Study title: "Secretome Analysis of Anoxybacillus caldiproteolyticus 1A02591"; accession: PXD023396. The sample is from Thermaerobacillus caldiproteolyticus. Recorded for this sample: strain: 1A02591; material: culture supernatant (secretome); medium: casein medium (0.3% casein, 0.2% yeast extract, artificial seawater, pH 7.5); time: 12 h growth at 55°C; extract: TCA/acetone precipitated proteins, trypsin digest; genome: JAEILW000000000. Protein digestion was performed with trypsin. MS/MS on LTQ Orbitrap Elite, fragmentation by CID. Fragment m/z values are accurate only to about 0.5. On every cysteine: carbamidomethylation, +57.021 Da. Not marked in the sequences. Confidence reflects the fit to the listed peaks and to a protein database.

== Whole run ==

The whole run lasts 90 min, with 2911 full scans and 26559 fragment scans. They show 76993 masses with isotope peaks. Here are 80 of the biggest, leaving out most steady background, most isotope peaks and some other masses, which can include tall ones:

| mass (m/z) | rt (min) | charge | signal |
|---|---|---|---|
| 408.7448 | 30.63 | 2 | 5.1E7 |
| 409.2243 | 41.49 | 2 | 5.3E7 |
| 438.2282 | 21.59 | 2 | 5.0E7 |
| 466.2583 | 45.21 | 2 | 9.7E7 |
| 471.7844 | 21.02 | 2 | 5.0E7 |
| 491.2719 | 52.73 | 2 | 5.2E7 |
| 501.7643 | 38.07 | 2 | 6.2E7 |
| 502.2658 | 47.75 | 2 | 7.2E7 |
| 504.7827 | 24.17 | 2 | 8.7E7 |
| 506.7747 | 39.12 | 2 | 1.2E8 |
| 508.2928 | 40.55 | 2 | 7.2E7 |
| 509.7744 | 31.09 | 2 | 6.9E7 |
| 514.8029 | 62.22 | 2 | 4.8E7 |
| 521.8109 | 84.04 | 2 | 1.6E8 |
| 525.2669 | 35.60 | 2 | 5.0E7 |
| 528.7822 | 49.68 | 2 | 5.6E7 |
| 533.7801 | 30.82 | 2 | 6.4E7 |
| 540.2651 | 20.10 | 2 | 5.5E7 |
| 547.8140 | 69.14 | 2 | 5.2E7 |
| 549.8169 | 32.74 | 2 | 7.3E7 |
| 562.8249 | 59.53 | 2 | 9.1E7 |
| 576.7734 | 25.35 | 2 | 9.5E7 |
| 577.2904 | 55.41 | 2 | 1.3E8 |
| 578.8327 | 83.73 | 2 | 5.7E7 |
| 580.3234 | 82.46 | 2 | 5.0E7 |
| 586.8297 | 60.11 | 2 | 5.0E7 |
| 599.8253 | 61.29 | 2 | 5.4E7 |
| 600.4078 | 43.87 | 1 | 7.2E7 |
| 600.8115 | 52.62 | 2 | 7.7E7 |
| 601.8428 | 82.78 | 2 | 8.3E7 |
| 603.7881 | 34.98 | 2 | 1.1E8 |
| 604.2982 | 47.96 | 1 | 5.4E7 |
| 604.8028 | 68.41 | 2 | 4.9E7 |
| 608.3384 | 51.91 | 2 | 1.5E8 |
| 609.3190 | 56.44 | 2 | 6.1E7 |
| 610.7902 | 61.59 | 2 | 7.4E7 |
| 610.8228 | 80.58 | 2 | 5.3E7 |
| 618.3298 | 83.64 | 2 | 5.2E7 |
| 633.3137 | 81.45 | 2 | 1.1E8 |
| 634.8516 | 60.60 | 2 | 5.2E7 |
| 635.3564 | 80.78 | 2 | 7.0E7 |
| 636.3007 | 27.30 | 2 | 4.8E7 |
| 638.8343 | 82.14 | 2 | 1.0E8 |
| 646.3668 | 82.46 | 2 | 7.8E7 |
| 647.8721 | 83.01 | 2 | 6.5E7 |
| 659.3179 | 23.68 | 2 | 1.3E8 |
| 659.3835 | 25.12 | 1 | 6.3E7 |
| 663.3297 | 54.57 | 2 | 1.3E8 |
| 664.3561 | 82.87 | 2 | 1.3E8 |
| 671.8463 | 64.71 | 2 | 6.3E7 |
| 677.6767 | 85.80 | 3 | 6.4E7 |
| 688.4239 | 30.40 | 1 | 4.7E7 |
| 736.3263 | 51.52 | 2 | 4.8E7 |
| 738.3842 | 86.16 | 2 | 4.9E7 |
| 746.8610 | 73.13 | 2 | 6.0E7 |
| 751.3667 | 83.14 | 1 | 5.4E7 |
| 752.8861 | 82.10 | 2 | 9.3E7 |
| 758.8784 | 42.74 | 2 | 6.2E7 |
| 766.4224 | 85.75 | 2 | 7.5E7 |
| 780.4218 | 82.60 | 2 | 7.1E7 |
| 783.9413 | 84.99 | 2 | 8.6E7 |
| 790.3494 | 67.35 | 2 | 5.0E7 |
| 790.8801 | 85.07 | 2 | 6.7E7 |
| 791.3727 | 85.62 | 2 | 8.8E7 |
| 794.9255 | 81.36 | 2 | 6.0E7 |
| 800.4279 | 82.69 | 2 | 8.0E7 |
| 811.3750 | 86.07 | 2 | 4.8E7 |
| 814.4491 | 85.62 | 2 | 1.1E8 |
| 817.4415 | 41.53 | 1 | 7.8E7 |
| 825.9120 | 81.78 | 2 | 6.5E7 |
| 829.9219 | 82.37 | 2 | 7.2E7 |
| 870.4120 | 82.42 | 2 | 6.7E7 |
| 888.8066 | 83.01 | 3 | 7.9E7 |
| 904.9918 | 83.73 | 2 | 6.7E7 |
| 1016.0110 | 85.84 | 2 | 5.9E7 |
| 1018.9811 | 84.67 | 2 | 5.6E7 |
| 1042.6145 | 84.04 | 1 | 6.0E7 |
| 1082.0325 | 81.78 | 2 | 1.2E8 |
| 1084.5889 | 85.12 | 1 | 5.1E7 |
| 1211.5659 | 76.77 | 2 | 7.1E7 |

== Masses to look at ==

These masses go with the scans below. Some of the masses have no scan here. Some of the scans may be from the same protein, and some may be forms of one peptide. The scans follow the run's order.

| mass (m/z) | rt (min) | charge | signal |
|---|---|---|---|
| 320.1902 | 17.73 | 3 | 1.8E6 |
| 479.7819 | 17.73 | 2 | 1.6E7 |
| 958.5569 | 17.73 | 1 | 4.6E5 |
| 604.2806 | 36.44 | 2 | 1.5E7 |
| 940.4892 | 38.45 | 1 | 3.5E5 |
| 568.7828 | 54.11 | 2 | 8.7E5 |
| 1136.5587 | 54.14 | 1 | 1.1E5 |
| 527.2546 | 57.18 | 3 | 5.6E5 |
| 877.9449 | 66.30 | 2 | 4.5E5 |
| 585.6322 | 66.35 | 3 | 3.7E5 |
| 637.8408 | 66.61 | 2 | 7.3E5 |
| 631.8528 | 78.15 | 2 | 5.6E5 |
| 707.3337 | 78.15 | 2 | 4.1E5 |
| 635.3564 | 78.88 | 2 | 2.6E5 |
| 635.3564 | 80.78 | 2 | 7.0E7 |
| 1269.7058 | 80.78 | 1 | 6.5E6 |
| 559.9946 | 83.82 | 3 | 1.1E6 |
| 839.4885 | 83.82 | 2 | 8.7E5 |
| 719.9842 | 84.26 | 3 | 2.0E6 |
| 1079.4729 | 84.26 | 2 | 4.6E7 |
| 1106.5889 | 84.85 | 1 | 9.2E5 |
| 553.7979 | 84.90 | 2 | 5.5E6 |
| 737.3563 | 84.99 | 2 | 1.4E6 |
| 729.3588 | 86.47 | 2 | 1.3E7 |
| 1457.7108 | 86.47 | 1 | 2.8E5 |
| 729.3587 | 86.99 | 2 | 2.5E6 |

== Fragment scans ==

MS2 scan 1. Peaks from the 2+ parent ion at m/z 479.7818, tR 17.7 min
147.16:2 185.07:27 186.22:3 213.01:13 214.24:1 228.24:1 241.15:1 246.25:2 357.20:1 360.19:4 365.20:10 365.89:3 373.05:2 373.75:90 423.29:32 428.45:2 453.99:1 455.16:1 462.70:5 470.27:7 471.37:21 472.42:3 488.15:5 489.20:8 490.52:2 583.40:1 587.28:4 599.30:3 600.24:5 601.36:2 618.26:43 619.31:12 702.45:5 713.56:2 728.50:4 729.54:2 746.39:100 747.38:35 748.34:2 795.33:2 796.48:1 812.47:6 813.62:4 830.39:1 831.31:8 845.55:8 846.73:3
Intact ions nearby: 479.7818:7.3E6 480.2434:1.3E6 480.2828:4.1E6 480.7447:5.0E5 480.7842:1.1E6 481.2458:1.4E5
Fragment assignments:
147.16 y1
185.07 a2
213.01 b2
360.19 y3
365.20 y6-H2O++ or y6-NH3++
373.75 y6++
423.29 y7++
470.27 b4
489.20 y4
599.30 b5
600.24 y5-H2O
601.36 y5-H2O isotope
618.26 y5
619.31 y5 isotope
728.50 y6-H2O
729.54 y6-H2O isotope
746.39 y6
747.38 y6 isotope
812.47 b7
813.62 b7 isotope
845.55 y7
846.73 y7 isotope
Peptide matches:
* IVKEENVK, 0.99

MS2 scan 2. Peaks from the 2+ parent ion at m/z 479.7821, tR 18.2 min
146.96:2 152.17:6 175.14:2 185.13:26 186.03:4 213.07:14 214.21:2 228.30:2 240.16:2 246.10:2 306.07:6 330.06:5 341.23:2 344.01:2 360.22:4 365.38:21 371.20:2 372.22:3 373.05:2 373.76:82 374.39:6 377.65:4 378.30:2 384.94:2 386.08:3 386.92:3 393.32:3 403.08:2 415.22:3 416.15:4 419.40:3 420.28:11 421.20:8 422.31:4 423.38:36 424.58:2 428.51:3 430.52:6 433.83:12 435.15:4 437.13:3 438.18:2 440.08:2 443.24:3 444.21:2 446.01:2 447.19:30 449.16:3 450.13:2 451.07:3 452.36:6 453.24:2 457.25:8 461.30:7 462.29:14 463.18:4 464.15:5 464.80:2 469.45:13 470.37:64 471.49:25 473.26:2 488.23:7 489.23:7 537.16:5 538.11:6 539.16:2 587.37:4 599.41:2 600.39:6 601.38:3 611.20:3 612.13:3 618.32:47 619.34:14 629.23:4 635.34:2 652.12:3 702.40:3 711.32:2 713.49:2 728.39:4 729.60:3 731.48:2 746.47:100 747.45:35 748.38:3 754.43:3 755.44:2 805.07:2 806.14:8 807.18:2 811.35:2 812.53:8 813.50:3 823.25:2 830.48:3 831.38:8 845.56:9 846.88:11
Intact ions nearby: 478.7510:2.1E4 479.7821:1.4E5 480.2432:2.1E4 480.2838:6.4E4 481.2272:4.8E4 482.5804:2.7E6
The same precursor as scan 1. The peaks in common include that scan's b5, b7, y3, y5, y6, y6++, y7 and y7++.
Fragment assignments:
185.13 a2
213.07 b2
360.22 y3
373.76 y6++
423.38 y7++
452.36 b4-H2O
470.37 b4
471.49 b4 isotope
599.41 b5
600.39 y5-H2O
618.32 y5
619.34 y5 isotope
713.49 b6
746.47 y6
747.45 y6 isotope
812.53 b7
813.50 b7 isotope
845.56 y7
Peptide matches:
* IVKEENVK, 0.99

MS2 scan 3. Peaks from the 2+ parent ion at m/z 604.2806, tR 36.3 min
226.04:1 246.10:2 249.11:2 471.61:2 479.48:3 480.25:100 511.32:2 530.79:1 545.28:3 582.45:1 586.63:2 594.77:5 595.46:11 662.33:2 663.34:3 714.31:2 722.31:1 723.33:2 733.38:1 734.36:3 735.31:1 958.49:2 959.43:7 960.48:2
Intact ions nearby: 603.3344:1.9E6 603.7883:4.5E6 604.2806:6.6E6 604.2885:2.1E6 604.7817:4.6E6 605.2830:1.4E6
Fragment assignments: -
Peptide matches: unassigned

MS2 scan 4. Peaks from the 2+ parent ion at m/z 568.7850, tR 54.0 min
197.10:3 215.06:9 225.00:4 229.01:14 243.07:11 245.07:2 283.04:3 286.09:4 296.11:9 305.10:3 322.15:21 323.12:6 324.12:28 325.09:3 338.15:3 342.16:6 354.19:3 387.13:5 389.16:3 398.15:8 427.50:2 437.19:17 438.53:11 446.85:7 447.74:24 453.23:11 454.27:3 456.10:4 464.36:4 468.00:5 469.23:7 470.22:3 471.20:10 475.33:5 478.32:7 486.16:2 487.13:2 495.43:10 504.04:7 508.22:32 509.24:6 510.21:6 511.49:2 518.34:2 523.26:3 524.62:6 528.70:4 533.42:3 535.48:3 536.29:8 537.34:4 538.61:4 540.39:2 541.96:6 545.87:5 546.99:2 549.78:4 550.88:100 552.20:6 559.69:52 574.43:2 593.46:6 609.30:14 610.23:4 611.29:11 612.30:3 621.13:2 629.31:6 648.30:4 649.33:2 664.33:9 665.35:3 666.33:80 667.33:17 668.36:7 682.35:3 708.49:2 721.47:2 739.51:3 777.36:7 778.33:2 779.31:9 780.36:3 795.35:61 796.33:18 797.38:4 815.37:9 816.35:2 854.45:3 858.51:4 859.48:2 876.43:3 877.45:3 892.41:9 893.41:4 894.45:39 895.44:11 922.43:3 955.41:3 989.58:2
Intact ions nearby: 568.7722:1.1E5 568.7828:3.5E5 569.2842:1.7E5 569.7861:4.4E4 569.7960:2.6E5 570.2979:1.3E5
Fragment assignments:
215.06 a2
243.07 b2
296.11 y5-H2O++
322.15 y2
324.12 b3-H2O
342.16 b3
437.19 y3
447.74 y8++
453.23 b4-H2O
454.27 b4-H2O isotope
471.20 b4
495.43 y9-H2O++
508.22 y4
509.24 y4 isotope
559.69 precursor-H2O++
609.30 y5
610.23 y5 isotope
611.29 b6-H2O
612.30 b6-H2O isotope
629.31 b6
648.30 y6-H2O
666.33 y6
667.33 y6 isotope
682.35 b7-H2O
777.36 y7-H2O
795.35 y7
796.33 y7 isotope
815.37 b8
816.35 b8 isotope
876.43 y8-H2O
894.45 y8
895.44 y8 isotope
Peptide matches:
* EIVEGTADFR, 0.99

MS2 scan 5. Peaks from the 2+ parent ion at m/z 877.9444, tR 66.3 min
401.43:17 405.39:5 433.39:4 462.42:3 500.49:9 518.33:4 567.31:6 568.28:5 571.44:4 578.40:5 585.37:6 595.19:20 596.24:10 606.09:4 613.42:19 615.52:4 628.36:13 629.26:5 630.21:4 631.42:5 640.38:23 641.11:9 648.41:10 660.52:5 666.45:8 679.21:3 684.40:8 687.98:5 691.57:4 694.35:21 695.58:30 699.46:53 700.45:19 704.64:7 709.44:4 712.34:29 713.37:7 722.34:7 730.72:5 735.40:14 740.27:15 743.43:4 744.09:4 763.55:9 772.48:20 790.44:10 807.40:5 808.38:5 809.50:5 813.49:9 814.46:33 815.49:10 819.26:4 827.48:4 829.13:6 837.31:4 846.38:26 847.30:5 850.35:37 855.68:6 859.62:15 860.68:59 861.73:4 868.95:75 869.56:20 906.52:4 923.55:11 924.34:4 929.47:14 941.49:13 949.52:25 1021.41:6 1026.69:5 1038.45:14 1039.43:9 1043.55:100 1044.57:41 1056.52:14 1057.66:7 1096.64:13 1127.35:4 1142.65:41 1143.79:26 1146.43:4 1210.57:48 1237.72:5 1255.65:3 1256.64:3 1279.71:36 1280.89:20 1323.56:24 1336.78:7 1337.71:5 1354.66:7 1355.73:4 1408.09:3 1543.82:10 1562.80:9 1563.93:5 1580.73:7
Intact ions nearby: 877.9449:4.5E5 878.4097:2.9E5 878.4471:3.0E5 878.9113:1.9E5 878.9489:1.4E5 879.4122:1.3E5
Fragment assignments:
401.43 y3
500.49 y4
571.44 y5
585.37 a5
595.19 b5-H2O
613.42 b5
628.36 y6
629.26 y6 isotope
640.38 y12++
684.40 a6
694.35 b6-H2O
699.46 y7
700.45 y7 isotope
712.34 b6
713.37 b6 isotope
809.50 b7-NH3
813.49 y15++
814.46 y8
815.49 y8 isotope
868.95 precursor-H2O++
929.47 y9
941.49 b8
1038.45 b9-H2O
1043.55 y10
1044.57 y10 isotope
1056.52 b9
1057.66 b9 isotope
1127.35 b10
1142.65 y11
1143.79 y11 isotope
1255.65 b12
1279.71 y12
1280.89 y12 isotope
1354.66 b13
1355.73 b13 isotope
1562.80 b15-H2O
1563.93 b15-H2O isotope
1580.73 b15
Peptide matches:
* EFAQHVNDDAGAVLIR, 0.99

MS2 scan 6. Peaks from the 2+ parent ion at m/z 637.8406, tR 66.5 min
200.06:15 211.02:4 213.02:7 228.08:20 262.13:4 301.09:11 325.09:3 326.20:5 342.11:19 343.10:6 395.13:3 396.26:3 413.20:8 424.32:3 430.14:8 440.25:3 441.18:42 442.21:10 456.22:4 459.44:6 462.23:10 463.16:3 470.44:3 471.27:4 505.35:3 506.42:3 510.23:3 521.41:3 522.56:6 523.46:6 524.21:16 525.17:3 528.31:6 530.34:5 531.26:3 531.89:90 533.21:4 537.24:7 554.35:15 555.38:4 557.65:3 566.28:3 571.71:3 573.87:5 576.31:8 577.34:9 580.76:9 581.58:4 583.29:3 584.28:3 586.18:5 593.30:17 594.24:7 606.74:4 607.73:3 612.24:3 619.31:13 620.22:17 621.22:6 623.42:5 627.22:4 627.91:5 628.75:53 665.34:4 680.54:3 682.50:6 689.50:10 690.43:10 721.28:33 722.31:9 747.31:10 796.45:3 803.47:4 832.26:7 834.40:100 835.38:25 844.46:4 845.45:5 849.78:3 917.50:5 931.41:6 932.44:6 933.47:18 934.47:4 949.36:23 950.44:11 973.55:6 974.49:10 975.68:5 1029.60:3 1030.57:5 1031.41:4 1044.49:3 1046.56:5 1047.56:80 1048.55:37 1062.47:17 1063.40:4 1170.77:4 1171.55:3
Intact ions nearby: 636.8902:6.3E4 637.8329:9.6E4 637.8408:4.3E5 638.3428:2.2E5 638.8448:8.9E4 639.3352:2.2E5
Fragment assignments:
200.06 a2
211.02 b2-NH3
228.08 b2
301.09 y3
325.09 b3-NH3
342.11 b3
430.14 y4
441.18 b4
442.21 b4 isotope
524.21 y9++
537.24 b5-NH3
554.35 b5
555.38 b5 isotope
576.31 y5-NH3
580.76 y10++
593.30 y5
594.24 y5 isotope
628.75 precursor-H2O++
665.34 b6-NH3
682.50 b6
721.28 y6
722.31 y6 isotope
834.40 y7
835.38 y7 isotope
845.45 b7
933.47 y8
934.47 y8 isotope
974.49 b8
975.68 b8 isotope
1029.60 y9-H2O
1047.56 y9
1048.55 y9 isotope
Peptide matches:
* NINVIQYEGPK, 0.99

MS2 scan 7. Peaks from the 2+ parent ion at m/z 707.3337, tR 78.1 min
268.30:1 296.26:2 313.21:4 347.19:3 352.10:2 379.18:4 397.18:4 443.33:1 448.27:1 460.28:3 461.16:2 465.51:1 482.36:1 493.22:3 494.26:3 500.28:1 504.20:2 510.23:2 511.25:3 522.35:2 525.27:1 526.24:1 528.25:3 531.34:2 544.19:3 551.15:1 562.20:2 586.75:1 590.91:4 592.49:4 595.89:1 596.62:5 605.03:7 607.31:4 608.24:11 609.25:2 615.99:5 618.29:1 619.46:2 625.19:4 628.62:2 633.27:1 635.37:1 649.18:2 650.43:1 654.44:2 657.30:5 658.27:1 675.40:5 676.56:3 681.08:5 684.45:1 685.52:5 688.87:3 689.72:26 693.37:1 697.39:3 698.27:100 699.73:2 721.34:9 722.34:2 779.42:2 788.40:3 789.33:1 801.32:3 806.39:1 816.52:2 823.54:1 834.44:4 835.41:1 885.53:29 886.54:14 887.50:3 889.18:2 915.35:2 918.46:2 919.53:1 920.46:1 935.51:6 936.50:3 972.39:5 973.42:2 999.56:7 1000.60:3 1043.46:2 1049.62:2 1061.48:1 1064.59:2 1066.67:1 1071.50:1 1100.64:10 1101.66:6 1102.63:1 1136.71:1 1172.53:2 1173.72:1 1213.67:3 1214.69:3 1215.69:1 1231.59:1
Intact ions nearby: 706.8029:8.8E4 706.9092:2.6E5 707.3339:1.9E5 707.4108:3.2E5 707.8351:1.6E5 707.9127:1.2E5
Fragment assignments:
562.20 b5-H2O
608.24 y5
609.25 y5 isotope
675.40 b6-H2O
676.56 b6-H2O isotope
698.27 precursor-H2O++
721.34 y6
722.34 y6 isotope
788.40 b7-H2O
789.33 b7-H2O isotope
834.44 y7
835.41 y7 isotope
918.46 y8-NH3
919.53 y8-NH3 isotope
935.51 y8
936.50 y8 isotope
1064.59 y9
Peptide matches:
* EGYETLLNTDMK, 0.99

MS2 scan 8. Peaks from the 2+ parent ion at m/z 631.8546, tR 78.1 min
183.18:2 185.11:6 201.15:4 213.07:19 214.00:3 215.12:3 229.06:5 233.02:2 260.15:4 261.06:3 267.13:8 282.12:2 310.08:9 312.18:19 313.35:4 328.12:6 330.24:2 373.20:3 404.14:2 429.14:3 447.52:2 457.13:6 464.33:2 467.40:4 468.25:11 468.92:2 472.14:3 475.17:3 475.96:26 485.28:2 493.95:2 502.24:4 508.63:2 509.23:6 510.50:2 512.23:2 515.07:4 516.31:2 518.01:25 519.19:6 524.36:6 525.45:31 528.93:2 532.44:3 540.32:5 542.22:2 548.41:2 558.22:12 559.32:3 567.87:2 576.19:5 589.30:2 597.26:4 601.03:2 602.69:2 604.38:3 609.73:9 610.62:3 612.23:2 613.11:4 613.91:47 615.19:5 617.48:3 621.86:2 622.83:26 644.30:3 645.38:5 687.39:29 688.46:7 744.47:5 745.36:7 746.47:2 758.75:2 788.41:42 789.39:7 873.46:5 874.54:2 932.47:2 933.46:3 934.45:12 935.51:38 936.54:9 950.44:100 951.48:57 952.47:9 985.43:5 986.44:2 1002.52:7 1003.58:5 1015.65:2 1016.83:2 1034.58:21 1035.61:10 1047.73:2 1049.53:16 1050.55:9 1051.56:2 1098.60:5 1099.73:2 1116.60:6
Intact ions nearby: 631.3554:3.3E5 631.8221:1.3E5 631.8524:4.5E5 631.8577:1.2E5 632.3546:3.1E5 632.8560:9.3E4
Fragment assignments:
201.15 a2
229.06 b2
260.15 y2
310.08 b3-H2O
328.12 b3
373.20 y3
468.25 y8++
475.17 b4
485.28 y4-NH3
502.24 y4
518.01 y9++
558.22 b5-H2O
559.32 b5-H2O isotope
576.19 b5
622.83 precursor-H2O++
687.39 y6
688.46 y6 isotope
788.41 y7
789.39 y7 isotope
873.46 b8-NH3
874.54 b8-NH3 isotope
935.51 y8
936.54 y8 isotope
985.43 b9-H2O
1034.58 y9
1035.61 y9 isotope
1098.60 b10-H2O
1099.73 b10-H2O isotope
Peptide matches:
* EVVFTGQEIIK, 0.99

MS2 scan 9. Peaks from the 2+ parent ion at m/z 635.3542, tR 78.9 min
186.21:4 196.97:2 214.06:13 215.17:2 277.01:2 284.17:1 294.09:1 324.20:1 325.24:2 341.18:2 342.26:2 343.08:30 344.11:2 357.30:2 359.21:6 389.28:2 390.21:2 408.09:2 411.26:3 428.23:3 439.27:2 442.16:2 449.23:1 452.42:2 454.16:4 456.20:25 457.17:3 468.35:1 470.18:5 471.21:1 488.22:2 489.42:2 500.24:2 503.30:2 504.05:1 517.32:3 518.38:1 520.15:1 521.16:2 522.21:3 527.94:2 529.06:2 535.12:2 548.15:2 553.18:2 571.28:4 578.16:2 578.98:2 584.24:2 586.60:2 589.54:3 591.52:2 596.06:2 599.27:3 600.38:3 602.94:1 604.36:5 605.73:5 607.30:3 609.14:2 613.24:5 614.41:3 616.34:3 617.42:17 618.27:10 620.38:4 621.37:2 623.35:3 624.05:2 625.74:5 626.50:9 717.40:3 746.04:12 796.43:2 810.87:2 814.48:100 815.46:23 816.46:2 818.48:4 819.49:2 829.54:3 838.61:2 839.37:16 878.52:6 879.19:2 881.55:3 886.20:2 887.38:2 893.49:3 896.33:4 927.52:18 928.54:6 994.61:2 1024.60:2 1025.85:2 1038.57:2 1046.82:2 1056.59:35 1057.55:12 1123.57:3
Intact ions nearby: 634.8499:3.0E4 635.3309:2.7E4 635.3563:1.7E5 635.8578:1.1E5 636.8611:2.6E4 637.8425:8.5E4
Fragment assignments:
196.97 b2-NH3
214.06 b2
343.08 b3
359.21 y6++
389.28 y3
428.23 a4
439.27 b4-NH3
456.20 b4
457.17 b4 isotope
517.32 y4
518.38 y4 isotope
604.36 y5
626.50 precursor-H2O++
717.40 y6
814.48 y7
815.46 y7 isotope
881.55 b8
927.52 y8
928.54 y8 isotope
1038.57 y9-H2O
1056.59 y9
1057.55 y9 isotope
1123.57 b10
Peptide matches:
* NVEIPISQLEK, 0.99

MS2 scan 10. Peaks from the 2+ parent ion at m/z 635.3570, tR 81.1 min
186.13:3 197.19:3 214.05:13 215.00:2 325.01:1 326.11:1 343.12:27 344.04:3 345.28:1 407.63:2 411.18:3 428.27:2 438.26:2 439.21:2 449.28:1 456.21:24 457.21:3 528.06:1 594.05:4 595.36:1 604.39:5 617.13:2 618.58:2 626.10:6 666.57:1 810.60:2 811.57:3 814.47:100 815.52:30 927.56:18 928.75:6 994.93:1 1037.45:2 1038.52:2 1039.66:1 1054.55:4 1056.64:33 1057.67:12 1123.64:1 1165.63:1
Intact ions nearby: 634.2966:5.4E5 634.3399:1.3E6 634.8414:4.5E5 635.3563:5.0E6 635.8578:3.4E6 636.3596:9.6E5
The same precursor as scan 9, but 2 min later. Recurring here: scan 9's b2, b3, b4, b10, y5, y7, y8 and y9.
Fragment assignments:
186.13 a2
197.19 b2-NH3
214.05 b2
343.12 b3
407.63 y7++
428.27 a4
438.26 b4-H2O
439.21 b4-NH3
456.21 b4
457.21 b4 isotope
604.39 y5
814.47 y7
815.52 y7 isotope
927.56 y8
928.75 y8 isotope
1038.52 y9-H2O
1056.64 y9
1057.67 y9 isotope
1123.64 b10
Peptide matches:
* NVEIPISQLEK, 0.99

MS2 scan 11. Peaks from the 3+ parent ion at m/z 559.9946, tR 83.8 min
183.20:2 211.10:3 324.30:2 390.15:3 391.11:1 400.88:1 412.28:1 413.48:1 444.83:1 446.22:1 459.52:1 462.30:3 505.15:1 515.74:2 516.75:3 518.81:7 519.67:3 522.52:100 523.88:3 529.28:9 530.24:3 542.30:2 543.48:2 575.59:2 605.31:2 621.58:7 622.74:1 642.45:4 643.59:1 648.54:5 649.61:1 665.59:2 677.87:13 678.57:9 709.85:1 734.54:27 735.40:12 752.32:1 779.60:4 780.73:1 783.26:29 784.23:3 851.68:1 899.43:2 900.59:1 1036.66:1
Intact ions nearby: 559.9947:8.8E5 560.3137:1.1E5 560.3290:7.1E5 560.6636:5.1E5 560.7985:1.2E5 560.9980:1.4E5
Fragment assignments:
183.20 a2
211.10 b2
324.30 b3
390.15 y7++
518.81 b9++
522.52 y14+++
529.28 y5
530.24 y5 isotope
621.58 y11++
642.45 y6
643.59 y6 isotope
648.54 b6-NH3
649.61 b6-NH3 isotope
677.87 y12++
734.54 y13++
779.60 y7
780.73 y7 isotope
783.26 y14++
Peptide matches:
* IPIINNYAHIPTLAK, 0.99

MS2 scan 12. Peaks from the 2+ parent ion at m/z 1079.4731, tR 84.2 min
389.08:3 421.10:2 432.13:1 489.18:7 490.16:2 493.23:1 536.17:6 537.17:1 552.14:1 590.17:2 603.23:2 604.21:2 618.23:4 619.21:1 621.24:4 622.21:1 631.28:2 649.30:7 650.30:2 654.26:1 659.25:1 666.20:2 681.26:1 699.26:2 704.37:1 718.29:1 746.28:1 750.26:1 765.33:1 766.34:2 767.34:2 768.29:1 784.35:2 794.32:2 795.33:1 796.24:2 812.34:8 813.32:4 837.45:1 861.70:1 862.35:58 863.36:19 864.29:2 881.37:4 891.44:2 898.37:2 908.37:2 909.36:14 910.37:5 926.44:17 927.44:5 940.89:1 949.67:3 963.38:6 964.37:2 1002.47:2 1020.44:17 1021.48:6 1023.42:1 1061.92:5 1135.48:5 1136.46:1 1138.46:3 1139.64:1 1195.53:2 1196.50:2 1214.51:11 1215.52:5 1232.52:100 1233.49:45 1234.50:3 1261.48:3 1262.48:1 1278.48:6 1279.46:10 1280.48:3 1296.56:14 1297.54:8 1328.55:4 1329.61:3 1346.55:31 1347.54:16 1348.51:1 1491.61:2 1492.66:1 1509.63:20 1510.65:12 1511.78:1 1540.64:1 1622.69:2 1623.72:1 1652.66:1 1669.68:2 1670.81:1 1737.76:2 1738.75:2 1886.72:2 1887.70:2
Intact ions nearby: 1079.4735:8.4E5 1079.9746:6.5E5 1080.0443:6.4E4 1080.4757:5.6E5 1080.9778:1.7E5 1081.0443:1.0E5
Fragment assignments:
489.18 y4
490.16 y4 isotope
536.17 b4
537.17 b4 isotope
618.23 y5
619.21 y5 isotope
621.24 a5
649.30 b5
650.30 b5 isotope
765.33 y6
784.35 a6
794.32 b6-H2O
795.33 b6-H2O isotope
812.34 b6
813.32 b6 isotope
862.35 y7
863.36 y7 isotope
908.37 b7-H2O
909.36 b7-NH3
910.37 b7-NH3 isotope
926.44 b7
927.44 b7 isotope
963.38 y8
964.37 y8 isotope
1002.47 y9-H2O
1020.44 y9
1021.48 y9 isotope
1135.48 y10
1136.46 y10 isotope
1138.46 b9
1139.64 b9 isotope
1195.53 b10
1214.51 y11-H2O
1232.52 y11
1233.49 y11 isotope
1278.48 b11-H2O
1279.46 b11-NH3
1280.48 b11-NH3 isotope
1296.56 b11
1297.54 b11 isotope
1328.55 y12-H2O
1346.55 y12
1347.54 y12 isotope
1491.61 y13-H2O
1509.63 y13
1510.65 y13 isotope
1622.69 y14
1623.72 y14 isotope
Peptide matches:
* FICDIYNPDGTPFEGCPR, 0.99

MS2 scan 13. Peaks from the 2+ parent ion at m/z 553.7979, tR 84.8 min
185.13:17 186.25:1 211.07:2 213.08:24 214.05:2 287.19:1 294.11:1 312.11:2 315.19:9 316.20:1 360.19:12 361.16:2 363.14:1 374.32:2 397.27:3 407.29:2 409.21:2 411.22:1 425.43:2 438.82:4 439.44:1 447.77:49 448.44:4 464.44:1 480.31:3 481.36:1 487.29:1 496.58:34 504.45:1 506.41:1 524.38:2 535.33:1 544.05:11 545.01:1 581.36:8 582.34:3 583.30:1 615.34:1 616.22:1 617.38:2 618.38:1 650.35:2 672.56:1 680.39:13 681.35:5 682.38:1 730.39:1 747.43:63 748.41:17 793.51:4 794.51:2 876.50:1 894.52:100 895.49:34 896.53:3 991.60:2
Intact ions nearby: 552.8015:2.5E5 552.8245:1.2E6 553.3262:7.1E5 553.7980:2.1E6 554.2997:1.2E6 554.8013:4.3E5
Fragment assignments:
185.13 a2
213.08 b2
360.19 b3
361.16 b3 isotope
374.32 y6++
438.82 y7-H2O++
447.77 y7++
747.43 y6
748.41 y6 isotope
894.52 y7
895.49 y7 isotope
Peptide matches:
* VIFPWTSEK, 0.99

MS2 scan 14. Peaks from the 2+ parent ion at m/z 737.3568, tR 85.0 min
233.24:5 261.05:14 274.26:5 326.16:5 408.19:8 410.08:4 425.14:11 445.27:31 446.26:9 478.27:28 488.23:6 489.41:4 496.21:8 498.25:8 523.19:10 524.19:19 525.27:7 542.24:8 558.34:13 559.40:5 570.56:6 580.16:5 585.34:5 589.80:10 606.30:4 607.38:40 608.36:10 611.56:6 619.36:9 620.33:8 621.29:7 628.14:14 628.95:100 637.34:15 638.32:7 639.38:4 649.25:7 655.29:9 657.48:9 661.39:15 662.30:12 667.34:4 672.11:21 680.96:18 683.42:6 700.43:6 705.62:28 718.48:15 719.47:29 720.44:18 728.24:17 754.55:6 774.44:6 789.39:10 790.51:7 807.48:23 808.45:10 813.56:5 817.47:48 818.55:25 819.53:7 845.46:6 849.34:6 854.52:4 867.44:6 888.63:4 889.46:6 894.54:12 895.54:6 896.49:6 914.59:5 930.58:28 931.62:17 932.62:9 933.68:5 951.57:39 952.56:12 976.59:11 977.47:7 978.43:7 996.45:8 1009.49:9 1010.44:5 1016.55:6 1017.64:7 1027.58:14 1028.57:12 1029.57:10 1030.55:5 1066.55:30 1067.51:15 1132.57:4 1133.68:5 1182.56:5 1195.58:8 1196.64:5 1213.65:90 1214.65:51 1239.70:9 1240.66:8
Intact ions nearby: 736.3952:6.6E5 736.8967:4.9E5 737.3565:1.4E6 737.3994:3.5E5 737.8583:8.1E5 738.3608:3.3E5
Fragment assignments:
233.24 a2
261.05 b2
274.26 y2
408.19 b3
478.27 y4
523.19 b4
607.38 y5
608.36 y5 isotope
649.25 b6-H2O
667.34 b6
680.96 y12++
720.44 y6
728.24 precursor-H2O++
807.48 y7
808.45 y7 isotope
849.34 b8-H2O
867.44 b8
894.54 y8
895.54 y8 isotope
951.57 y9
952.56 y9 isotope
978.43 b9-H2O
996.45 b9
1066.55 y10
1067.51 y10 isotope
1182.56 b11-H2O
1195.58 y11-H2O
1213.65 y11
1214.65 y11 isotope
Peptide matches:
* IM(ox)FDGSSIEGFVR, 0.99

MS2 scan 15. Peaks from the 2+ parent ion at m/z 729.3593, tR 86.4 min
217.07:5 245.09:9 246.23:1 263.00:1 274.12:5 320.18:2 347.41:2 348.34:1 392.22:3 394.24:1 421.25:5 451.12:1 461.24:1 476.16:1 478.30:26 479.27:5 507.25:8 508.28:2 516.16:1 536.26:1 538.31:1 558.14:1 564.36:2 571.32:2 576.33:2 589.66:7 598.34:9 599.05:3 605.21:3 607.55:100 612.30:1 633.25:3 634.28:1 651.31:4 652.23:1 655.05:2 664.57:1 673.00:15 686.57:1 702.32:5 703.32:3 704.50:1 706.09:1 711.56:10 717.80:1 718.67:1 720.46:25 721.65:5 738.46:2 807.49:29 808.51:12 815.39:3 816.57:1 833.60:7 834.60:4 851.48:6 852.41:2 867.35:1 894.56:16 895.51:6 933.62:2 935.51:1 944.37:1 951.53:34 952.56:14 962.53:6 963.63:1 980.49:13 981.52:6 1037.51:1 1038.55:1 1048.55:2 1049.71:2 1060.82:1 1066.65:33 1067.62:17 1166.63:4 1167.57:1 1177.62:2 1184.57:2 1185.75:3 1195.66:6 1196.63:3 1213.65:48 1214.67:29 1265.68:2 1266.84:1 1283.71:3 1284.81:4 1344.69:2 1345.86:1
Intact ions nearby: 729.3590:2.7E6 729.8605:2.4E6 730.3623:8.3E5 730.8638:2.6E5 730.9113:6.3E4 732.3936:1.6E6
Against scan 14, the neutral mass is about 16.00 Da lighter. The peaks in common include that scan's y2, y4, y6, y7, y8, y9, y10 and y11. Shifted by that mass: scan 14's b2 to 245.09, b3 to 392.22, b4 to 507.25, b6 to 651.31, b8 to 851.48.
Fragment assignments:
217.07 a2
245.09 b2
274.12 y2
392.22 b3
421.25 y3
478.30 y4
507.25 b4
508.28 b4 isotope
564.36 b5
598.34 y11-H2O++
607.55 y11++ or y5
633.25 b6-H2O
634.28 b6-H2O isotope
651.31 b6
652.23 b6 isotope
673.00 y12++
720.46 y6
721.65 y6 isotope
807.49 y7
808.51 y7 isotope
851.48 b8
852.41 b8 isotope
894.56 y8
895.51 y8 isotope
933.62 y9-H2O
951.53 y9
952.56 y9 isotope
962.53 b9-H2O
963.63 b9-H2O isotope
980.49 b9
981.52 b9 isotope
1048.55 y10-H2O
1066.65 y10
1067.62 y10 isotope
1166.63 b11-H2O
1167.57 b11-H2O isotope
1184.57 b11
1195.66 y11-H2O
1213.65 y11
1214.67 y11 isotope
1283.71 b12
Peptide matches:
* IMFDGSSIEGFVR, 0.99

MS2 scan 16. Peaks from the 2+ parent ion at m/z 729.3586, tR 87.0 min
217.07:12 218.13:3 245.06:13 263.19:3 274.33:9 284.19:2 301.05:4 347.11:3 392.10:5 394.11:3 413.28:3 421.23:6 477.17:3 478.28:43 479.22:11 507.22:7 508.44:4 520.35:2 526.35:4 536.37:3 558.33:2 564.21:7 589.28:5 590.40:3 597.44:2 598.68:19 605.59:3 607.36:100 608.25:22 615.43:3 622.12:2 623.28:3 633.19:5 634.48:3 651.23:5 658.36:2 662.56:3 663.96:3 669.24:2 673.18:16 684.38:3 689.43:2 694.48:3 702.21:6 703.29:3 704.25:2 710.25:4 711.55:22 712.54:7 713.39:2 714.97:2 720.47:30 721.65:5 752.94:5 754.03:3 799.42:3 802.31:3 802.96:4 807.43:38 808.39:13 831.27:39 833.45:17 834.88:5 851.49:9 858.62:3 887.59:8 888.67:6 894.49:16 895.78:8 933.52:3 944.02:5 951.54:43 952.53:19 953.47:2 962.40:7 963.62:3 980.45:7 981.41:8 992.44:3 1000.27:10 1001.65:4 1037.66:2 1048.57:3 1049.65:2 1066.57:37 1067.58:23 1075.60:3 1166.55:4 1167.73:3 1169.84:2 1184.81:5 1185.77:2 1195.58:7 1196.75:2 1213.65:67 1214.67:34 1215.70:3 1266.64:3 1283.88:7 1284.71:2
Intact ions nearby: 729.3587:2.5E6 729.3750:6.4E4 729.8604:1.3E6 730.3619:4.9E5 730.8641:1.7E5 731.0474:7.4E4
Same precursor as scan 15. Recurring here: that scan's y3, y4, y7, y8, y9, y10, y11 and y12++.
Fragment assignments:
217.07 a2
245.06 b2
274.33 y2
421.23 y3
478.28 y4
479.22 y4 isotope
507.22 b4
536.37 a5
564.21 b5
607.36 y5
608.25 y5 isotope
673.18 y12++
807.43 y7
808.39 y7 isotope
833.45 b8-H2O
851.49 b8
894.49 y8
933.52 y9-H2O
951.54 y9
952.53 y9 isotope
962.40 b9-H2O
980.45 b9
1048.57 y10-H2O
1049.65 y10-H2O isotope
1066.57 y10
1067.58 y10 isotope
1166.55 b11-H2O
1167.73 b11-H2O isotope
1195.58 y11-H2O
1196.75 y11-H2O isotope
1213.65 y11
1214.67 y11 isotope
Peptide matches:
* IMFDGSSIEGFVR, 0.99

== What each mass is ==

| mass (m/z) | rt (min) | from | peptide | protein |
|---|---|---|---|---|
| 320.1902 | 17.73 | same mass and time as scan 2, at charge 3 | IVKEENVK | Glutamine synthetase (A0A7W0C079) |
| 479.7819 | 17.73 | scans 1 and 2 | IVKEENVK | Glutamine synthetase (A0A7W0C079) |
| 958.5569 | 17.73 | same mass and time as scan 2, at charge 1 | IVKEENVK | Glutamine synthetase (A0A7W0C079) |
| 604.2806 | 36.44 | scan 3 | no label | - |
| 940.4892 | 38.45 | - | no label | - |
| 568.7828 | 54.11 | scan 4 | EIVEGTADFR | xylA |
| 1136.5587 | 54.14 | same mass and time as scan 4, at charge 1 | EIVEGTADFR | xylA |
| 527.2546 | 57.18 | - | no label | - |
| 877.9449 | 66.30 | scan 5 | EFAQHVNDDAGAVLIR | mtnB |
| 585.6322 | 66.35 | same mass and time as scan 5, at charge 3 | EFAQHVNDDAGAVLIR | mtnB |
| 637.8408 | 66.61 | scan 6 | NINVIQYEGPK | xylA |
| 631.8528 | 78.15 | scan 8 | EVVFTGQEIIK | mtnB |
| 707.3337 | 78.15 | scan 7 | EGYETLLNTDMK | xylA |
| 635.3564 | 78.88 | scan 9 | NVEIPISQLEK | Glutamine synthetase (A0A7W0C079) |
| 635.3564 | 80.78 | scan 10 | NVEIPISQLEK | Glutamine synthetase (A0A7W0C079) |
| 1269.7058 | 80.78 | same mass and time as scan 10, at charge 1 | NVEIPISQLEK | Glutamine synthetase (A0A7W0C079) |
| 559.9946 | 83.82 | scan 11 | IPIINNYAHIPTLAK | mtnB |
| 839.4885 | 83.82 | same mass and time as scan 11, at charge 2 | IPIINNYAHIPTLAK | mtnB |
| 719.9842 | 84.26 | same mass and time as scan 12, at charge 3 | FICDIYNPDGTPFEGCPR | Glutamine synthetase (A0A7W0C079) |
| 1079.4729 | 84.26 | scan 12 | FICDIYNPDGTPFEGCPR | Glutamine synthetase (A0A7W0C079) |
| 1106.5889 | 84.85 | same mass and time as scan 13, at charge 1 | VIFPWTSEK | Glutamine synthetase (A0A7W0C079) |
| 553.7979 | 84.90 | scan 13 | VIFPWTSEK | Glutamine synthetase (A0A7W0C079) |
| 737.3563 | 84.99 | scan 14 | IM(ox)FDGSSIEGFVR | Glutamine synthetase (A0A7W0C079) |
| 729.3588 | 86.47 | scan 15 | IMFDGSSIEGFVR | Glutamine synthetase (A0A7W0C079) |
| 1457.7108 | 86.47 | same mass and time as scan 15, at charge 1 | IMFDGSSIEGFVR | Glutamine synthetase (A0A7W0C079) |
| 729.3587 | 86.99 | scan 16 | IMFDGSSIEGFVR | Glutamine synthetase (A0A7W0C079) |

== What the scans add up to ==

- Scans 1, 2, 9, 10, 12, 13, 14, 15 and 16: 5 peptides of Glutamine synthetase (HNR31_003263, A0A7W0C079, Thermaerobacillus caldiproteolyticus). These scans cover residues 12-19, 34-44, 50-62, 78-86 and 92-109 of its 444 residues.
- Scans 4, 6 and 7: 3 peptides of Xylose isomerase (xylA, A0A7W0BZU2, Thermaerobacillus caldiproteolyticus). These scans cover residues 6-16, 190-201 and 395-404 of its 441 residues.
- Scans 5, 8 and 11: 3 peptides of Methylthioribulose-1-phosphate dehydratase (mtnB, A0A7V9Z547, Thermaerobacillus caldiproteolyticus). These scans cover residues 115-125 and 138-168 of its 209 residues.